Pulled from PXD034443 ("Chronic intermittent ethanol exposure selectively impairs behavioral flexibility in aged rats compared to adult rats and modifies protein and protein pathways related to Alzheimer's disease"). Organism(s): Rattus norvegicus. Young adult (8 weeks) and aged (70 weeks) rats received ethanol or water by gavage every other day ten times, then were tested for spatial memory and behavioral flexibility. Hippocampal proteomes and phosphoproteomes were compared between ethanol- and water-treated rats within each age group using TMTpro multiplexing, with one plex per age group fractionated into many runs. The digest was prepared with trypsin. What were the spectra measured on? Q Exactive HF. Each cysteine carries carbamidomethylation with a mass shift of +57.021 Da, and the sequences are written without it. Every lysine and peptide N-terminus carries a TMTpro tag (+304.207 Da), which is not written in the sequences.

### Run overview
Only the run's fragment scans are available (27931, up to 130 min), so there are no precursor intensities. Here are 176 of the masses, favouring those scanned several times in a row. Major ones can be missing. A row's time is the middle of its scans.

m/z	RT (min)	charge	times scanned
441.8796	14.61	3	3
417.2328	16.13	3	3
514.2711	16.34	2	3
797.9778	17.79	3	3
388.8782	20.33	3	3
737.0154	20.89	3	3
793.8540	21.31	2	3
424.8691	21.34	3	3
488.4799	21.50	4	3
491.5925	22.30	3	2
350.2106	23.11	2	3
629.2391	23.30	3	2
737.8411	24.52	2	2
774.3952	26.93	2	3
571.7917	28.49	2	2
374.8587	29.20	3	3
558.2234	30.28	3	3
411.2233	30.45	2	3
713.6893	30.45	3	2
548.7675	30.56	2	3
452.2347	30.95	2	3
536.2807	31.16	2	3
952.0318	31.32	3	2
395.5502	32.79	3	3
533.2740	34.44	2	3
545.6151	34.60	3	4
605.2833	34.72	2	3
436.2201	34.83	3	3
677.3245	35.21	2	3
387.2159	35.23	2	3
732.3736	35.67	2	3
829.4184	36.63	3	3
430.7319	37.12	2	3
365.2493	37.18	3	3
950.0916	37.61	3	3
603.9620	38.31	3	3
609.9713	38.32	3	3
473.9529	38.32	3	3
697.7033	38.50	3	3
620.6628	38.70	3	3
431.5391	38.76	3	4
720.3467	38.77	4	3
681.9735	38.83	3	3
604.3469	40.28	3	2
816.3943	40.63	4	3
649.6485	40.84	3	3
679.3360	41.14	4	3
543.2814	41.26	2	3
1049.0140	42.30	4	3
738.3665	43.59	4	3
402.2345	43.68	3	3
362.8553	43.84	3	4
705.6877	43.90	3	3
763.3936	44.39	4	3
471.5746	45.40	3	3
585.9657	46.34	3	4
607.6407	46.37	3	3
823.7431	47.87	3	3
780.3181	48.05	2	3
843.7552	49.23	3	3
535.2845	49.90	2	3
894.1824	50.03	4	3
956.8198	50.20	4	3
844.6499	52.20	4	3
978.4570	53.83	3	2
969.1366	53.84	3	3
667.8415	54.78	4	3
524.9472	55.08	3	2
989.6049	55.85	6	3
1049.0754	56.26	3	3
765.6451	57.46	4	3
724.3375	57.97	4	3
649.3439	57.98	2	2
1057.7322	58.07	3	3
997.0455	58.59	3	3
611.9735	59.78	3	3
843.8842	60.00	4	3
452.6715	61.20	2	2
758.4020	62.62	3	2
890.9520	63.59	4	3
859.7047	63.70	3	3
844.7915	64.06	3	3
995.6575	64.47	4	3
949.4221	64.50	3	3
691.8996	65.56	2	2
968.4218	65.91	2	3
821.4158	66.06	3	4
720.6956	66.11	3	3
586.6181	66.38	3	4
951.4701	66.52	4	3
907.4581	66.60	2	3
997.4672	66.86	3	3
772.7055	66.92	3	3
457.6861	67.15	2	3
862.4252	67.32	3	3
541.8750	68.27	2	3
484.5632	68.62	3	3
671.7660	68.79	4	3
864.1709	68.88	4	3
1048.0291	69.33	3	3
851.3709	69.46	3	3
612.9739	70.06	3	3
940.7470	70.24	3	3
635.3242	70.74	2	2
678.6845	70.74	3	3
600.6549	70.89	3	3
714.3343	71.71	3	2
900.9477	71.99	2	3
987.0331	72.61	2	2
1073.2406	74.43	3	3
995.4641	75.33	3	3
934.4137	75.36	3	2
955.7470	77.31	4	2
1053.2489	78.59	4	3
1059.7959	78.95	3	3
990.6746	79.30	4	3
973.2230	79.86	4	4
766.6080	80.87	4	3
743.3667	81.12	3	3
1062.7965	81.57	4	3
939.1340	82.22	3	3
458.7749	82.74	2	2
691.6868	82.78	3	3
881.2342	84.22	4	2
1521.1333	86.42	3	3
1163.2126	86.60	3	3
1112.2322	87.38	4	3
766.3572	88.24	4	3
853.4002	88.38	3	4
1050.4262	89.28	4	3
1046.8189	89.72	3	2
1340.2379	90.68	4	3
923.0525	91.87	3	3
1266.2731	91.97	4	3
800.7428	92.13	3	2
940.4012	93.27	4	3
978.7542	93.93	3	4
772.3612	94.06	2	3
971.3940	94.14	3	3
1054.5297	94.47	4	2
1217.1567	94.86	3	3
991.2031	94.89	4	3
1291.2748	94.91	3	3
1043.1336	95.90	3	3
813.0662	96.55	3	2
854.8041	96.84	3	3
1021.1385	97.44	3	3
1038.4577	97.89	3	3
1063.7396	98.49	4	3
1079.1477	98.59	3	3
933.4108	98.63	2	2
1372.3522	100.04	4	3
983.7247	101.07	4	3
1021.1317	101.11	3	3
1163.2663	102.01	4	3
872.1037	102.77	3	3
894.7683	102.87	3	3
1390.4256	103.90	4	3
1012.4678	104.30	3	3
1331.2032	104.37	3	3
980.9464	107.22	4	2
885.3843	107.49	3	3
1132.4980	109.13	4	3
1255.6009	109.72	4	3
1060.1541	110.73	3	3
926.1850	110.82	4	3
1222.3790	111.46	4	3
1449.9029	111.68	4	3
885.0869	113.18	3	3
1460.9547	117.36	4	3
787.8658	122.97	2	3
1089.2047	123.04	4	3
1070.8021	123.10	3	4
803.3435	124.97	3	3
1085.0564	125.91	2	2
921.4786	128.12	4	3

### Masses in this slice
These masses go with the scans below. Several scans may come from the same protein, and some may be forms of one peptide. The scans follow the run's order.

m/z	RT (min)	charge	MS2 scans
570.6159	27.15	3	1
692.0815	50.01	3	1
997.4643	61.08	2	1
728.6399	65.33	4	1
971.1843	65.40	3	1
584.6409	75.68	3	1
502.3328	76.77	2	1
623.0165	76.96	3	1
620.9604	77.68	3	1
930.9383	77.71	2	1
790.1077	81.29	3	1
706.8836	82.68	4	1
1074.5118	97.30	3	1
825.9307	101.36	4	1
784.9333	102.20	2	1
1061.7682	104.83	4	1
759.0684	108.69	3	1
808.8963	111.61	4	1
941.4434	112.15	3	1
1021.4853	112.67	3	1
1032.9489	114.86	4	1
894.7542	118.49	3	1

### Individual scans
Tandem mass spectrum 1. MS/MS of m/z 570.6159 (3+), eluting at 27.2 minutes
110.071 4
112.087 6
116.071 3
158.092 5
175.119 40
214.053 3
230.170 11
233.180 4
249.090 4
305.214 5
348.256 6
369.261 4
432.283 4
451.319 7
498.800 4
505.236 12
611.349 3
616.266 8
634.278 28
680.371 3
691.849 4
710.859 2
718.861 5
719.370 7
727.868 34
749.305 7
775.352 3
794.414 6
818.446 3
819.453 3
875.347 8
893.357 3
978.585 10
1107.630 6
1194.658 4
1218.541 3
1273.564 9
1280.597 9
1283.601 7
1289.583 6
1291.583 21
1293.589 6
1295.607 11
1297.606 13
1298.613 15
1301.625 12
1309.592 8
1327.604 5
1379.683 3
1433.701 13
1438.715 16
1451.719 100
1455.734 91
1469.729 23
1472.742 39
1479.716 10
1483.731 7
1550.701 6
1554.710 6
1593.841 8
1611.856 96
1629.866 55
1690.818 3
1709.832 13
Candidate peptides:
1. KGS[+79.9663]DESQDR (confidence 0.99)
Peaks accounted for: y1 175.12, y4 505.24, y5 634.28, y6 749.31, b1^2 369.26, y1-17 158.09, y5-18 616.27, y8-98 875.35, b3-98^2 432.28, b4-98 978.59, b5-98 1107.63, b6-98 1194.66, b8-98^2 719.37, precursor 1709.83, R-17 immonium 112.09, cleaved tag 305.21

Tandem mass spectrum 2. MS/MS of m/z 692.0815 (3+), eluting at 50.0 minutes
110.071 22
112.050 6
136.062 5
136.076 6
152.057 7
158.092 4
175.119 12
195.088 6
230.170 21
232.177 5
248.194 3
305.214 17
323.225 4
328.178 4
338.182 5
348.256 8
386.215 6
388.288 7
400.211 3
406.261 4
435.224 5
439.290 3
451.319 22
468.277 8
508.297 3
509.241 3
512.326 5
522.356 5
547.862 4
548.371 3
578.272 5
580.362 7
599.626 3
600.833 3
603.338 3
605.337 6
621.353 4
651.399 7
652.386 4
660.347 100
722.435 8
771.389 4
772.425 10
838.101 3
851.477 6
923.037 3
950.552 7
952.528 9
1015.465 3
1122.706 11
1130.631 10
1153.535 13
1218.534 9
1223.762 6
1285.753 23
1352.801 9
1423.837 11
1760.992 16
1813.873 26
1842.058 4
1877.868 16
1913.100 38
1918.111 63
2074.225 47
Candidate peptides:
1. TKQGVTEAAEK (confidence 0.90)
Peaks accounted for: y1 451.32, y2 580.36, y3 651.40, y4 722.44, y5 851.48, y6 952.53, b1 406.26, b4^2 512.33, b5 1122.71, b6 1223.76, b7 1352.80, b8 1423.84, precursor 2074.23, cleaved tag 305.21

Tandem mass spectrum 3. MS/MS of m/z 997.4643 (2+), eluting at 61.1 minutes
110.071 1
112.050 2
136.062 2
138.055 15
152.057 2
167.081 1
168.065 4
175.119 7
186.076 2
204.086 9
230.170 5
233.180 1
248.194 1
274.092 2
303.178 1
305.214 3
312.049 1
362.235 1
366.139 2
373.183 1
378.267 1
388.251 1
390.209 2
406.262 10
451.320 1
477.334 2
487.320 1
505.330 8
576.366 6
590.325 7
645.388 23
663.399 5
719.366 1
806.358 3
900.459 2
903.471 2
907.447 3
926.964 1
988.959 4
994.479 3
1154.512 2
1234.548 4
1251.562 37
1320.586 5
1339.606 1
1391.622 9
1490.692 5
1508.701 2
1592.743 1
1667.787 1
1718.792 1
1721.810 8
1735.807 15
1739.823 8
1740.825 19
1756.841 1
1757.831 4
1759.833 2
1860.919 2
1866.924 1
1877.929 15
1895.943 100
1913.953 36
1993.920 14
Candidate peptides:
1. TVAS[+79.9663]PCSSTESLSQR (confidence 0.99)
Peaks accounted for: y1 175.12, y2 303.18, y3 390.21, y5 590.33, y6 719.37, y8 907.45, y9 994.48, y10 1154.51, y11 1251.56, b1 406.26, b2 505.33, b3 576.37, y3-17 373.18, y12-98 1320.59, y13-98 1391.62, y14-98 1490.69, b2-18 487.32, b4-98 645.39, a1 378.27, a2 477.33, precursor-17^2 988.96, precursor 1993.92, cleaved tag 305.21

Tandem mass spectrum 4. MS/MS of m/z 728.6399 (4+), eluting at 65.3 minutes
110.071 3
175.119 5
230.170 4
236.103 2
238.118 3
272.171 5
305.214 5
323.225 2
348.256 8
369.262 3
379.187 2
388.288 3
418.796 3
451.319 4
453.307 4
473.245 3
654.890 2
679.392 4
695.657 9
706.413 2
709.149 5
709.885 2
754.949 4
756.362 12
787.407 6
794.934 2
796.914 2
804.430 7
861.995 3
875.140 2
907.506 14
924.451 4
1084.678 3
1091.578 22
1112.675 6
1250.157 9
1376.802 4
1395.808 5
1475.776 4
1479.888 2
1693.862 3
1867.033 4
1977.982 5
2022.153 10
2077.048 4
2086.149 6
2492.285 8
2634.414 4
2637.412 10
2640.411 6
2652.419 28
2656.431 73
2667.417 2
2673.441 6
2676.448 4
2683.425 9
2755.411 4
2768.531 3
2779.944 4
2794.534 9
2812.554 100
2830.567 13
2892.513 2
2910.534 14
Candidate peptides:
1. KVS[+79.9663]QSTSSLVDTSVSTTSRPR (confidence 0.90)
2. KVSQS[+79.9663]TSSLVDTSVSTTSRPR (confidence 0.05)
Fragments explained for the leading candidate: y1 175.12, y2 272.17, y7 804.43, y10 1091.58, y13^2 709.89, y15^2 796.91, y16 1693.86, b1^2 369.26, b2^2 418.80, y7-17 787.41, y19-98 1977.98, y20-98 2077.05, b3-98^2 453.31, b7-98^2 654.89, b8-98 1395.81, b8-18 1475.78, b9-98^2 754.95, b9-18^2 794.93, b11-98^2 862.00, cleaved tag 305.21

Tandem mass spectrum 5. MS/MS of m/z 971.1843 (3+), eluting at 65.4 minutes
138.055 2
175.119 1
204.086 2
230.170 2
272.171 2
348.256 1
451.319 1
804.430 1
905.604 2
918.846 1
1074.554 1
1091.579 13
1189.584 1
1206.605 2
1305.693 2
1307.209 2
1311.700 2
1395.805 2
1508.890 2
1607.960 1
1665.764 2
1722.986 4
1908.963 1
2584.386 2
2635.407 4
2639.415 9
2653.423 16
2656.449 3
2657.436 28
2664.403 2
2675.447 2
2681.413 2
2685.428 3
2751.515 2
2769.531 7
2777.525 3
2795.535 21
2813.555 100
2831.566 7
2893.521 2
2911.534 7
The same neutral mass as scan 4, at another charge and at about the same time. Shared peaks include that scan's y1, y2, y7 and y10.
Candidate peptides:
1. KVS[+79.9663]QSTSSLVDTSVSTTSRPR (confidence 0.65)
2. KVSQS[+79.9663]TSSLVDTSVSTTSRPR (confidence 0.10)
3. KVSQSTS[+79.9663]SLVDTSVSTTSRPR (confidence 0.05)
4. KVSQSTSS[+79.9663]LVDTSVSTTSRPR (confidence 0.05)
Fragments explained for the leading candidate: y1 175.12, y2 272.17, y7 804.43, y10 1091.58, y11 1206.61, y18 1908.96, y10-17 1074.55, y11-17 1189.58, b3-98 905.60, b8-98 1395.81, b9-98 1508.89, b10-98 1607.96, b11-98 1722.99, precursor 2911.53

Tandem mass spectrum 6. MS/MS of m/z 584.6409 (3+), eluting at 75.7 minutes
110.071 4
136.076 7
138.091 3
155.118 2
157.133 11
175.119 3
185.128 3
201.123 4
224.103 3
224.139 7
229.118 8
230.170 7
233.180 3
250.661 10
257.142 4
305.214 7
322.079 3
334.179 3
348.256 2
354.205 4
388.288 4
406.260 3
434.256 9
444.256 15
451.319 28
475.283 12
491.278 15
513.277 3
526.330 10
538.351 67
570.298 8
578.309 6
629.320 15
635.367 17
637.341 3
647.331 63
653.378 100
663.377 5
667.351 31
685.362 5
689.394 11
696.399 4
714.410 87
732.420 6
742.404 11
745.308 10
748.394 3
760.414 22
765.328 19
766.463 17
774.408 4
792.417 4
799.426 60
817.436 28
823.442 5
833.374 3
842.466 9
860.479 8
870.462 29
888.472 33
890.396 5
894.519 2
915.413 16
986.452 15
Candidate peptides:
1. EGSS[+79.9663]IGAIDSK (confidence 0.95)
Peaks accounted for: y1 451.32, y2 538.35, y3 653.38, y4 766.46, y6 894.52, b1 434.26, b2 491.28, b3 578.31, b4 745.31, b6 915.41, b7 986.45, y3-18 635.37, b4-98 647.33, b5-98 760.41, b6-98 817.44, b7-98 888.47, a1 406.26, int(AI-28) 157.13, int(AI) 185.13, int(ID-28) 201.12, int(ID) 229.12, cleaved tag 305.21

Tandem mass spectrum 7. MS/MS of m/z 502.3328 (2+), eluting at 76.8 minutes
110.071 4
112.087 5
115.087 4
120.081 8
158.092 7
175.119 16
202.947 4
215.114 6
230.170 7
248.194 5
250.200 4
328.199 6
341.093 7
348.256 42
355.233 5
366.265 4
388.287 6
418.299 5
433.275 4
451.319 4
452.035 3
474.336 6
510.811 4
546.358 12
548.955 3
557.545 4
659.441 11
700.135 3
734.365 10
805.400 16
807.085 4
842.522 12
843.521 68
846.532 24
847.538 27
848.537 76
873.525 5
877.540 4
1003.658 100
Candidate peptides: no confident match

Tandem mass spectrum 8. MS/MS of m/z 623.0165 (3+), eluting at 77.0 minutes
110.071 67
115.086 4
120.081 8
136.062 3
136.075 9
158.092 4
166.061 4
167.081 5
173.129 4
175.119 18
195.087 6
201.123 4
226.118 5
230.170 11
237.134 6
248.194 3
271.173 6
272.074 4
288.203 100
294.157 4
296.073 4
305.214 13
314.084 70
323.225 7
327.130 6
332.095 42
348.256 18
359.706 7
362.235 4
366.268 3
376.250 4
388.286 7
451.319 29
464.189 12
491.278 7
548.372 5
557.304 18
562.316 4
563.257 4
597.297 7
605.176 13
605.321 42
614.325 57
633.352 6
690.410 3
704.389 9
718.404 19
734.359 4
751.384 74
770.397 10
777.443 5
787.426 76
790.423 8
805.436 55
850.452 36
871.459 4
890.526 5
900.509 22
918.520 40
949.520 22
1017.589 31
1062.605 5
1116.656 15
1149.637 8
Candidate peptides:
1. GENLSLVVHGPGDIR (confidence 0.99)
Peaks accounted for: y1 175.12, y2 288.20, y5 557.30, y6 614.33, y7 751.38, y8 850.45, y9 949.52, y10 1062.61, y11 1149.64, b1 362.24, b2 491.28, b3 605.32, b4 718.40, b5 805.44, b6 918.52, b7 1017.59, b8 1116.66, b13^2 790.42, y1-17 158.09, y2-17 271.17, y6-17 597.30, y7-17 734.36, b5-18 787.43, b6-18 900.51, a4 690.41, a5 777.44, a6 890.53, int(LS-28) 173.13, int(HG) 195.09, int(LS) 201.12, int(VH) 237.13, int(VHG) 294.16, int(GPGD) 327.13, H immonium 110.07, cleaved tag 305.21

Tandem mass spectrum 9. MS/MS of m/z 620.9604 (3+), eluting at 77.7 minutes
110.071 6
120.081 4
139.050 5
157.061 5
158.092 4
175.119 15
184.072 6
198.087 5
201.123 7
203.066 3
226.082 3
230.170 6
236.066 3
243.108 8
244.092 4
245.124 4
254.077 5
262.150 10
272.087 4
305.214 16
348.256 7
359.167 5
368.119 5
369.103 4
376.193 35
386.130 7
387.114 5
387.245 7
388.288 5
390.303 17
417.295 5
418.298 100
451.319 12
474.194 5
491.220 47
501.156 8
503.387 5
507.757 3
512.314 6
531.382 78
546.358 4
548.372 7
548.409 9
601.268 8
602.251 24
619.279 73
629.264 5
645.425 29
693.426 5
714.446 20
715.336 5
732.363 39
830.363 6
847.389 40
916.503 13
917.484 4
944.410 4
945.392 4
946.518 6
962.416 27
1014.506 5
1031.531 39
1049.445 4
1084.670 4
Candidate peptides:
1. LINS[+79.9663]SDDLQDNSR (confidence 0.90)
2. LINSS[+79.9663]DDLQDNSR (confidence 0.05)
Fragments explained for the leading candidate: y1 175.12, y2 262.15, y3 376.19, y4 491.22, y5 619.28, y6 732.36, y7 847.39, y8 962.42, y9 1049.45, b1 418.30, b2 531.38, b3 645.43, y1-17 158.09, y2-17 245.12, y3-17 359.17, y4-17 474.19, y5-18 601.27, y5-17 602.25, y6-17 715.34, y7-17 830.36, y8-18 944.41, y8-17 945.39, b4-98 714.45, b6-98 916.50, b7-98 1031.53, a1 390.30, a2 503.39, int(SD) 203.07, int(QD) 244.09, cleaved tag 305.21

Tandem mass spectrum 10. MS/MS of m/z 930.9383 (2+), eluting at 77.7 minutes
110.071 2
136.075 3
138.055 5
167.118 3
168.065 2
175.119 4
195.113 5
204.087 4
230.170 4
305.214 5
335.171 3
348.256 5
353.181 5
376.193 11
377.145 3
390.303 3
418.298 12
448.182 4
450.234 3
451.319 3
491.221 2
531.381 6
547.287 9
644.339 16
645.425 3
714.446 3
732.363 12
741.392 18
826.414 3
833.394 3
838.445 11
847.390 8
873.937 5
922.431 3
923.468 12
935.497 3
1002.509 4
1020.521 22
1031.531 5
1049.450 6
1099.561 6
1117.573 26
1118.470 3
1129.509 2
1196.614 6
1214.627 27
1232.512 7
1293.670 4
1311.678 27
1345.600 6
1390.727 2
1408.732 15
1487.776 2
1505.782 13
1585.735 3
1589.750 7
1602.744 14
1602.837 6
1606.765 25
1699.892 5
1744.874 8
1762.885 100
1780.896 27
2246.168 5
Same neutral mass as scan 9, at another charge and at about the same time. Shared peaks include scan 9's b2, b3, y1, y3, y4, y6, y7 and y9.
Candidate peptides:
1. LINS[+79.9663]SDDLQDNSR (confidence 0.98)
Peaks accounted for: y1 175.12, y3 376.19, y4 491.22, y6 732.36, y7 847.39, y9 1049.45, b1 418.30, b2 531.38, b3 645.43, b7 1129.51, y10-98 1118.47, y11-98 1232.51, y12-98 1345.60, b4-98 714.45, b7-98 1031.53, a1 390.30, precursor-17^2 922.43, cleaved tag 305.21

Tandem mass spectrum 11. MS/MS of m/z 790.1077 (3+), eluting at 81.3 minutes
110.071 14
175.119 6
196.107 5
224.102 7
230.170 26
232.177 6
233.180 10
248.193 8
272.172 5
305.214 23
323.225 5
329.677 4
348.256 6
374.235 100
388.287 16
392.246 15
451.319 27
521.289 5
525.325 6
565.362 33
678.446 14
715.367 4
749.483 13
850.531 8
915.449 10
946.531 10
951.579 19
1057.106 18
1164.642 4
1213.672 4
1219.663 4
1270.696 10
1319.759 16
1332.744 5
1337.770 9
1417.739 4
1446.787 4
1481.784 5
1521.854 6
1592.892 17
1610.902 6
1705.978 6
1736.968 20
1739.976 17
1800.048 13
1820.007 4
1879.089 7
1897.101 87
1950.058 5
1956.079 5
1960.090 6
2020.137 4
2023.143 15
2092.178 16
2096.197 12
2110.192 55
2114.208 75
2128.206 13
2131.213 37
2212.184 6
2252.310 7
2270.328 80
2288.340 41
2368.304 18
Candidate peptides:
1. S[+79.9663]PPKGFDTTAINK (confidence 0.99)
Peaks accounted for: y1 451.32, y2 565.36, y3 678.45, y4 749.48, y5 850.53, y6 951.58, y8 1213.67, y9 1270.70, y11 1800.05, y12 1897.10, b7 1417.74, y12-18 1879.09, b7-98 1319.76, b9-98 1521.85, b10-98 1592.89, b11-98 1705.98, b12-98 1820.01, precursor 2368.30, int(PPKGFD) 946.53, cleaved tag 305.21

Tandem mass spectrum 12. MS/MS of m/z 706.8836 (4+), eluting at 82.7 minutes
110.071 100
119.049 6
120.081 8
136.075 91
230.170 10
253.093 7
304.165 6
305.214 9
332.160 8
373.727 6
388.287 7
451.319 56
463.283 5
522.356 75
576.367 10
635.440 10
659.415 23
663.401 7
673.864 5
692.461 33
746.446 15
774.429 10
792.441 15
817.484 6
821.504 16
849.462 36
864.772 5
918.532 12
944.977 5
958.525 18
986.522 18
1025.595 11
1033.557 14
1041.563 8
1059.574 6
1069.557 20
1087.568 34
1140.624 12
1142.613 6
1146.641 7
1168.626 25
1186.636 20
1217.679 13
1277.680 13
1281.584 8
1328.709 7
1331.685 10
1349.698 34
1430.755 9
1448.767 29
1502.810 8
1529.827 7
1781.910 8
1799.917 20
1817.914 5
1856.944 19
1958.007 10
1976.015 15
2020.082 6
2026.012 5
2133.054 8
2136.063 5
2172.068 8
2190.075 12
Candidate peptides:
1. TGISEGHTVYVVHDGFEGLAK (confidence 0.99)
Peaks accounted for: y1 451.32, y2 522.36, y3 635.44, y4 692.46, y5 821.50, y7 1025.60, y8 1140.62, y9 1277.68, b2 463.28, b3 576.37, b4 663.40, b5 792.44, b6 849.46, b7 986.52, b8 1087.57, b9 1186.64, b10 1349.70, b11 1448.77, b12^2 774.43, b14 1799.92, b15 1856.94, b17 2133.05, b18 2190.08, b8-18 1069.56, b9-18 1168.63, b10-18 1331.69, b11-18 1430.76, b12-18 1529.83, b14-18 1781.91, b18-18 2172.07, a7 958.53, a8 1059.57, int(HD) 253.09, H immonium 110.07, F immonium 120.08, Y immonium 136.08, cleaved tag 305.21

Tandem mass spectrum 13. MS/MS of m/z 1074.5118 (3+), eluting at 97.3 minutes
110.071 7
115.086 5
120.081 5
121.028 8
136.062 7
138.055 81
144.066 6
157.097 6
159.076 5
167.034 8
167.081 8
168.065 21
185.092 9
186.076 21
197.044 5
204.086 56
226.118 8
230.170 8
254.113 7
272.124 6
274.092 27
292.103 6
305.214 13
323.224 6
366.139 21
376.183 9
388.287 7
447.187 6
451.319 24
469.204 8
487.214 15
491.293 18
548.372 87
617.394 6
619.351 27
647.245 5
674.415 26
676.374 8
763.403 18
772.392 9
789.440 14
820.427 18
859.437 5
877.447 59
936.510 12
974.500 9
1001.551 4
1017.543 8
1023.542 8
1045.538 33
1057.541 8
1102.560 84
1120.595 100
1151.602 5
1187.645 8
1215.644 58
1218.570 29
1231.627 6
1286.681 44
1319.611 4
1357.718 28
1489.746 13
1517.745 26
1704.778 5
Candidate peptides:
1. WQGSGGPAGLAACPSSSQPSFDGS[+79.9663]PK (confidence 0.99)
Peaks accounted for: y1 451.32, y2 548.37, y4 772.39, y8 1218.57, y13 1704.78, b1 491.29, b2 619.35, b3 676.37, b4 763.40, b5 820.43, b6 877.45, b7 974.50, b8 1045.54, b9 1102.56, b10 1215.64, b11 1286.68, b12 1357.72, b13 1517.75, y3-98 617.39, y4-98 674.42, y5-98 789.44, y6-98 936.51, y7-98 1023.54, y8-98 1120.60, b6-18 859.44, a8 1017.54, a10 1187.65, a13 1489.75, int(PS-28) 157.10, int(PS-18) 167.08, int(PS) 185.09, int(QP) 226.12, int(PSS-18) 254.11, int(PSS) 272.12, int(PSFD) 447.19, int(PSSSQ) 487.21, F immonium 120.08, cleaved tag 305.21

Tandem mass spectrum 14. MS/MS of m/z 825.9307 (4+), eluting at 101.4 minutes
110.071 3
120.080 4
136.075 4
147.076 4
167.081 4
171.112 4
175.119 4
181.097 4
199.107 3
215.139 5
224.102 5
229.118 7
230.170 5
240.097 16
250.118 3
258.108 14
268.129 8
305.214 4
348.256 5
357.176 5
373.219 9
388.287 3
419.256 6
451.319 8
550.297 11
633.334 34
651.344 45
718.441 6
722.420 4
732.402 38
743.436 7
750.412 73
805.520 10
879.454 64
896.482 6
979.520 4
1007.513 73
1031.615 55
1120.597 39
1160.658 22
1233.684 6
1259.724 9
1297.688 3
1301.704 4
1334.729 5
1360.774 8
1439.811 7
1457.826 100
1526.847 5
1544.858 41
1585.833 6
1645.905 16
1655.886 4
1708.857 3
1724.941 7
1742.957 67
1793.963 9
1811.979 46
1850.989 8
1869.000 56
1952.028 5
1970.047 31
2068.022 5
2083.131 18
Candidate peptides:
1. NMTVEQLLTGS[+79.9663]PTSPTVEPEKPTR (confidence 0.99)
Peaks accounted for: y1 175.12, y3 373.22, y4 805.52, y6 1031.62, y7 1160.66, y8 1259.72, y9 1360.77, y10 1457.83, y11 1544.86, y12 1645.91, y13 1742.96, y16 2068.02, b1 419.26, b2 550.30, b3 651.34, b4 750.41, b5 879.45, b6 1007.51, b7 1120.60, b8 1233.68, b9 1334.73, y10-18 1439.81, y11-18 1526.85, y13-18 1724.94, y14-98 1811.98, y15-98 1869.00, y16-98 1970.05, y17-98 2083.13, b3-18 633.33, b4-18 732.40, a4 722.42, a6 979.52, int(PT-28) 171.11, int(PT-18) 181.10, int(PT) 199.11, int(LT) 215.14, int(VE) 229.12, int(EQ-18) 240.10, int(EQ) 258.11, int(VEQ) 357.18, cleaved tag 305.21

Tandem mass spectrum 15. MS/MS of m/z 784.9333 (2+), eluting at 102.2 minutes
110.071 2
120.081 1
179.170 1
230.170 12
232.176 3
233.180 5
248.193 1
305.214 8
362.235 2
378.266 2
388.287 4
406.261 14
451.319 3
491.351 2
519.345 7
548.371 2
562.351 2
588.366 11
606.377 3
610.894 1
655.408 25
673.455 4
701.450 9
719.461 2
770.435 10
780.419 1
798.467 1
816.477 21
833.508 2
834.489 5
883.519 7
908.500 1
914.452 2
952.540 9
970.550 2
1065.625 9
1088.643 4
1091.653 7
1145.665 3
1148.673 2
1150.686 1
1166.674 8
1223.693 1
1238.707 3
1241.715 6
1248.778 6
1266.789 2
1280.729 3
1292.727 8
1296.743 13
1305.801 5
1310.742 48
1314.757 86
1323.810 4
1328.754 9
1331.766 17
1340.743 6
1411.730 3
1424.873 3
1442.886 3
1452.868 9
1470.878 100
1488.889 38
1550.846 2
Candidate peptides:
1. TLS[+79.9663]IDKGF (confidence 0.99)
Peaks accounted for: y3 655.41, y4 770.44, y5 883.52, b1 406.26, b2 519.35, b5 914.45, y6-98 952.54, y7-98 1065.63, b3-98 588.37, b4-98 701.45, b5-98 816.48, b6-98 1248.78, b6-18 1328.75, b7-98 1305.80, a1 378.27, a2 491.35, F immonium 120.08, cleaved tag 305.21

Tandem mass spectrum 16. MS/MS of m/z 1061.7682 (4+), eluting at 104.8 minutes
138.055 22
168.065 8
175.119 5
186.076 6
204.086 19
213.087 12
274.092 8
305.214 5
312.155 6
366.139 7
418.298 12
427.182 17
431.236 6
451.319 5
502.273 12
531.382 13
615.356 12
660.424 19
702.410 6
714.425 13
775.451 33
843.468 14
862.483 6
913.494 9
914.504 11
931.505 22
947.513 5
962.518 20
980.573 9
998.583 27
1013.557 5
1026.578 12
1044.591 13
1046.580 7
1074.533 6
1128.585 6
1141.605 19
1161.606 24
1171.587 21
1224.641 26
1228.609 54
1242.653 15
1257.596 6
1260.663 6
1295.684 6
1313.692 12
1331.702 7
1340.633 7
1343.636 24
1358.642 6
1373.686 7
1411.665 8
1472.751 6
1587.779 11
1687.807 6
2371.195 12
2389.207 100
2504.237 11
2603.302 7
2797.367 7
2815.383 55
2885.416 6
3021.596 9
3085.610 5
Candidate peptides:
1. LLEDSS[+79.9663]LDTAPDVDPGKDSSAVDGPCAEVLAQQR (confidence 0.95)
Peaks accounted for: y1 175.12, y3 431.24, y4 502.27, y5 615.36, y6 714.43, y7 843.47, y8 914.50, y9 1074.53, y10 1171.59, y11 1228.61, y12 1343.64, y16 1687.81, y20 2389.21, y21 2504.24, y22 2603.30, y24 2815.38, b1 418.30, b2 531.38, b3 660.42, b4 775.45, b5 862.48, b8 1257.60, b9 1358.64, y20-18 2371.20, y24-18 2797.37, b6-98 931.51, b7-98 1044.59, b9-98 1260.66, b9-18 1340.63, b10-98 1331.70, b10-18 1411.67, int(PD) 213.09, int(PDV) 312.16, int(PDVD) 427.18, int(DPGK) 702.41, cleaved tag 305.21

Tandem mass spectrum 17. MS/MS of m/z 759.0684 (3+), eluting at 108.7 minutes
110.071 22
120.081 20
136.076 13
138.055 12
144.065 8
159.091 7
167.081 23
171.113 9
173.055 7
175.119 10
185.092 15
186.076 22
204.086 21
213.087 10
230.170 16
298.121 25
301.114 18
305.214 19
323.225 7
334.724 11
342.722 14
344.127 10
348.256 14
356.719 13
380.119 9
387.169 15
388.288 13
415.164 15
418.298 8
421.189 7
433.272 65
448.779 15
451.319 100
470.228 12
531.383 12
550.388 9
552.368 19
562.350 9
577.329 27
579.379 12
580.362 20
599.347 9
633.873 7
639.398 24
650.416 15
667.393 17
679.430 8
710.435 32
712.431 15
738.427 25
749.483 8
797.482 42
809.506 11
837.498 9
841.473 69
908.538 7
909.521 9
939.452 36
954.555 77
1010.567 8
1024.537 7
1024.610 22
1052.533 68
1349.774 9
Candidate peptides:
1. LNDTYVNVGLY[+79.9663]STK (confidence 0.30)
2. LNDTYVNVGLYS[+79.9663]TK (confidence 0.15)
3. LNDTY[+79.9663]VNVGLYSTK (confidence 0.05)
Fragments explained for the leading candidate: y1 451.32, y2 552.37, y3 639.40, y6 1052.53, b1 418.30, Y immonium 136.08, cleaved tag 305.21

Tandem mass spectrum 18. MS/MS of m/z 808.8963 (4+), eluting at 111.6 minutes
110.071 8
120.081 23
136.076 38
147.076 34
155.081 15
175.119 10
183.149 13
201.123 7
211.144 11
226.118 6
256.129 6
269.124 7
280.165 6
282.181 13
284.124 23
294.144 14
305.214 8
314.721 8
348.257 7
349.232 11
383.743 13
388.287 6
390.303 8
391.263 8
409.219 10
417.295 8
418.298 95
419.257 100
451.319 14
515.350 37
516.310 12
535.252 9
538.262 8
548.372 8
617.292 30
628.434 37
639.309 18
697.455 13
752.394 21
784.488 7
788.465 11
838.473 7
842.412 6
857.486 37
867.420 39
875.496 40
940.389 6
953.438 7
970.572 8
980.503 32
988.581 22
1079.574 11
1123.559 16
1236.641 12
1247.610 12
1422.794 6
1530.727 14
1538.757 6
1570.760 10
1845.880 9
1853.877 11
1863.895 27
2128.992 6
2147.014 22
Candidate peptides:
1. LPLCSLPGEPGNGPQTELQRS[+79.9663]PPEFQ (confidence 0.90)
Peaks accounted for: y1 147.08, y2 294.14, y5 617.29, y7 940.39, b1 418.30, b2 515.35, b3 628.43, b4 788.47, b5 875.50, b6 988.58, y7-98 842.41, y13-98 1538.76, y17-98 1863.90, y20-98 2147.01, b5-18 857.49, b6-18 970.57, a1 390.30, int(PG) 155.08, int(PL-28) 183.15, int(SL) 201.12, int(PL) 211.14, int(PQ) 226.12, int(PGN) 269.12, int(PGE) 284.12, F immonium 120.08, cleaved tag 305.21

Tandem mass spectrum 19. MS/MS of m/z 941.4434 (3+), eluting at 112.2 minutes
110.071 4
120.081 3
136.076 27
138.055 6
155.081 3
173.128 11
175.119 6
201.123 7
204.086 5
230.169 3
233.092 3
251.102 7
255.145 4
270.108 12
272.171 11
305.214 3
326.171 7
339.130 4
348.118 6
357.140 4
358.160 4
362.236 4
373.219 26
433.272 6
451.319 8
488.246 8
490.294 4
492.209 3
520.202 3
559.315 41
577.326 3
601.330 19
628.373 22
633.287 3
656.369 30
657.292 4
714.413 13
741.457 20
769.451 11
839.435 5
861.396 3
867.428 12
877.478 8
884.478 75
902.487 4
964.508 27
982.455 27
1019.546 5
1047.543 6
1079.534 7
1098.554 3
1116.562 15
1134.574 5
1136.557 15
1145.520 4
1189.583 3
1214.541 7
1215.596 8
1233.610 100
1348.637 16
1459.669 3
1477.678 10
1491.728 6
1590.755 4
Candidate peptides:
1. GAGS[+79.9663]PLDYSLEDPGDSYILDTPR (confidence 0.99)
Peaks accounted for: y1 175.12, y2 272.17, y3 373.22, y4 488.25, y5 601.33, y6 714.41, y7 877.48, y8 964.51, y9 1079.53, y10 1136.56, y11 1233.61, y12 1348.64, y13 1477.68, y14 1590.76, b1 362.24, b2 433.27, b3 490.29, b4 657.29, b6 867.43, b7 982.46, b8 1145.52, y2-17 255.15, y11-18 1215.60, y13-18 1459.67, b4-98 559.32, b5-98 656.37, b6-98 769.45, b7-98 884.48, b8-98 1047.54, b9-98 1134.57, b9-18 1214.54, b12-98 1491.73, a6 839.44, int(PG) 155.08, int(SL-28) 173.13, int(SL) 201.12, int(YS-18) 233.09, int(YS) 251.10, int(DPG) 270.11, int(PLD) 326.17, int(PGDS) 357.14, int(LED) 358.16, int(PGDSY) 520.20, int(PGDSYI) 633.29, Y immonium 136.08, cleaved tag 305.21

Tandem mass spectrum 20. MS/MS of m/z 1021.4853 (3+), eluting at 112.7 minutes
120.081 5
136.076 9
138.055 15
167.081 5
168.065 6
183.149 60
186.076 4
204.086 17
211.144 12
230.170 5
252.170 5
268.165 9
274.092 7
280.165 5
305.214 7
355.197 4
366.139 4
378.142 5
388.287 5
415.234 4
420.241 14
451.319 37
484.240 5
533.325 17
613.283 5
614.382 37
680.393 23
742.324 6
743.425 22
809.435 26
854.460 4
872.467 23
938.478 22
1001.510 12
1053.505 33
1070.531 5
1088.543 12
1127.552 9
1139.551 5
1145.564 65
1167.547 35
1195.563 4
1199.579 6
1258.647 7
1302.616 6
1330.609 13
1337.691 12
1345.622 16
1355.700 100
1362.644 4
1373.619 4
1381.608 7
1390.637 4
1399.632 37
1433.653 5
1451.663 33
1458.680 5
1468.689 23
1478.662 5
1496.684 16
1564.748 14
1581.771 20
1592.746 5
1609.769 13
Candidate peptides:
1. DIFEEDNYS[+79.9663]PIPIGSEEEYK (confidence 0.99)
Peaks accounted for: y1 451.32, y2 614.38, y3 743.43, y4 872.47, y5 1001.51, y6 1088.54, y7 1145.56, y8 1258.65, y9 1355.70, b1 420.24, b2 533.33, b3 680.39, b4 809.44, b5 938.48, b6 1053.51, b7 1167.55, b8 1330.61, y4-18 854.46, y6-18 1070.53, y7-18 1127.55, y9-18 1337.69, b9-98 1399.63, b10-98 1496.68, b11-98 1609.77, a7 1139.55, a8 1302.62, int(PI-28) 183.15, int(PI) 211.14, int(PIG) 268.17, int(PIGS) 355.20, int(S[+79.9663]PI) 378.14, int(PIGSE) 484.24, int(PIGSEE) 613.28, F immonium 120.08, Y immonium 136.08, cleaved tag 305.21

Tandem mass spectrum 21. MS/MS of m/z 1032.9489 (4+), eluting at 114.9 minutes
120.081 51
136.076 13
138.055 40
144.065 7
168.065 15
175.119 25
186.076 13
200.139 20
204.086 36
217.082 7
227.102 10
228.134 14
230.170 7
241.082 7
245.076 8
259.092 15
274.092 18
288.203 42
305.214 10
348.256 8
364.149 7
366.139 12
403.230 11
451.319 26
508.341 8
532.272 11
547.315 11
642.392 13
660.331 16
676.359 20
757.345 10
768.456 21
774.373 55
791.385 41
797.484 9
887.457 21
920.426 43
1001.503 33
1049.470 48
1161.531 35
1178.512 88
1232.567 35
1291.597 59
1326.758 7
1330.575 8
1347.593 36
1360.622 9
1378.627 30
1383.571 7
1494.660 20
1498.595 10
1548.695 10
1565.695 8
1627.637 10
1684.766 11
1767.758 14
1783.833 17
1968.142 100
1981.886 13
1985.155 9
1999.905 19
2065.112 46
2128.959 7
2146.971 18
Candidate peptides:
1. NQEDEEEISTS[+79.9663]PGVSEFVSDAFDACNLNQEDLR (confidence 0.75)
2. NQEDEEEISTSPGVS[+79.9663]EFVSDAFDACNLNQEDLR (confidence 0.15)
3. NQEDEEEIST[+79.9663]SPGVSEFVSDAFDACNLNQEDLR (confidence 0.05)
Fragments explained for the leading candidate: y1 175.12, y2 288.20, y3 403.23, y4 532.27, y5 660.33, y6 774.37, y7 887.46, y8 1001.50, y9 1161.53, y10 1232.57, y11 1347.59, y12 1494.66, y13 1565.70, y15 1767.76, b2 547.32, b3 676.36, b4 791.39, b5 920.43, b6 1049.47, b7 1178.51, b8 1291.60, b9 1378.63, y6-17 757.35, y11-17 1330.58, b9-18 1360.62, b11-98 1548.70, int(NL-28) 200.14, int(SE) 217.08, int(NL) 228.13, int(EE-18) 241.08, int(ED) 245.08, int(EE) 259.09, int(SEF) 364.15, F immonium 120.08, cleaved tag 305.21

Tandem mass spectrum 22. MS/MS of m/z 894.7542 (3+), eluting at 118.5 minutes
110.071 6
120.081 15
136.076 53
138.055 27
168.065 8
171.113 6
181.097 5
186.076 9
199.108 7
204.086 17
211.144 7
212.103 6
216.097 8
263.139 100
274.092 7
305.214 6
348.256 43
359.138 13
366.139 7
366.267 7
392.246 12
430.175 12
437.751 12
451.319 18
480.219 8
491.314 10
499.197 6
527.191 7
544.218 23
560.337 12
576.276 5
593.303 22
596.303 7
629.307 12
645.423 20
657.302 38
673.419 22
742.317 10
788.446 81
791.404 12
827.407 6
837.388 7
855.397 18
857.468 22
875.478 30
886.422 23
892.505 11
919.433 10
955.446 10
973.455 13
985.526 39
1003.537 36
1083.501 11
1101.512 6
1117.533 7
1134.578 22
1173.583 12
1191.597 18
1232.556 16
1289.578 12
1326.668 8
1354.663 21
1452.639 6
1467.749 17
Candidate peptides:
1. SVS[+79.9663]LDSQMGYLPTPGGM[+15.9949]ANLPF (confidence 0.99)
Peaks accounted for: y2 263.14, y9 919.43, y11 1117.53, b1 392.25, b2 491.31, b5 886.42, b6 973.46, b7 1101.51, b8 1232.56, b9 1289.58, b10 1452.64, b3-98 560.34, b4-98 673.42, b5-98 788.45, b6-98 875.48, b6-18 955.45, b7-98 1003.54, b7-18 1083.50, b8-98 1134.58, b9-98 1191.60, b10-98 1354.66, b11-98 1467.75, int(PT-28) 171.11, int(PT-18) 181.10, int(PT) 199.11, int(LP) 211.14, int(PGG) 212.10, int(SQ) 216.10, int(PGGM[+15.9949]) 359.14, int(PGGM[+15.9949]A) 430.18, int(PGGM[+15.9949]AN) 544.22, F immonium 120.08, Y immonium 136.08, cleaved tag 305.21

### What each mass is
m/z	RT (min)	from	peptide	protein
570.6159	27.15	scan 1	KGS[+79.9663]DESQDR	Klhdc7a
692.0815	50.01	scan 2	TKQGVTEAAEK	Sncb (or a close relative)
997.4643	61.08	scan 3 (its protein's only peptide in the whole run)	TVAS[+79.9663]PCSSTESLSQR	Zbtb18 (rests on one peptide)
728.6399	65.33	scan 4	KVS[+79.9663]QSTSSLVDTSVSTTSRPR (site uncertain)	Pnpla6
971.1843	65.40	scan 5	KVS[+79.9663]QSTSSLVDTSVSTTSRPR (site uncertain)	Pnpla6
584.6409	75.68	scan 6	EGSS[+79.9663]IGAIDSK	Cs
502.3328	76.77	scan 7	no label	-
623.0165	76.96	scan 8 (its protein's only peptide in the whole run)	GENLSLVVHGPGDIR	Sord (rests on one peptide)
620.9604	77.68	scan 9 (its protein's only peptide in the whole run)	LINS[+79.9663]SDDLQDNSR (site uncertain)	Mtmr12 (rests on one peptide)
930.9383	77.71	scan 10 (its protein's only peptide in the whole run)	LINS[+79.9663]SDDLQDNSR	Mtmr12 (rests on one peptide)
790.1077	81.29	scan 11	S[+79.9663]PPKGFDTTAINK	Arhgef7
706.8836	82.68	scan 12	TGISEGHTVYVVHDGFEGLAK	Pfkl
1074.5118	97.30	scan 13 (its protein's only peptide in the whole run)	WQGSGGPAGLAACPSSSQPSFDGS[+79.9663]PK	Inka2 (rests on one peptide)
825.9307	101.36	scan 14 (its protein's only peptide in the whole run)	NMTVEQLLTGS[+79.9663]PTSPTVEPEKPTR	Ube2o (rests on one peptide)
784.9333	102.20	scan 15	TLS[+79.9663]IDKGF	Pfkl
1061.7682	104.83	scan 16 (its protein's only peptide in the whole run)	LLEDSS[+79.9663]LDTAPDVDPGKDSSAVDGPCAEVLAQQR	Rasal1 (rests on one peptide)
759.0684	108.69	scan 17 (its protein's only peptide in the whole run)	LNDTYVNVGLY[+79.9663]STK (only a guess)	Nemp1, if the peptide is right (rests on one peptide)
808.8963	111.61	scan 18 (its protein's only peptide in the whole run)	LPLCSLPGEPGNGPQTELQRS[+79.9663]PPEFQ	Atxn7l3b (rests on one peptide)
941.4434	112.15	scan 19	GAGS[+79.9663]PLDYSLEDPGDSYILDTPR	Klhdc7a
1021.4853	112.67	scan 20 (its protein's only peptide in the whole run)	DIFEEDNYS[+79.9663]PIPIGSEEEYK	Exoc6 (rests on one peptide)
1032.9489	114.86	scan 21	NQEDEEEISTS[+79.9663]PGVSEFVSDAFDACNLNQEDLR (site uncertain)	Syap1
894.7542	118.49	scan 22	SVS[+79.9663]LDSQMGYLPTPGGM[+15.9949]ANLPF	Bcl9l

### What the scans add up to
- Scans 1 and 19: 2 peptides of RCG31274 (Klhdc7a, A6ITN4). These scans cover residues 91-113 and 120-128 of its 773 residues.
- Scans 12 and 15: 2 peptides of ATP-dependent 6-phosphofructokinase, liver type (Pfkl, P30835). These scans cover residues 424-444 and 773-780 of its 780 residues.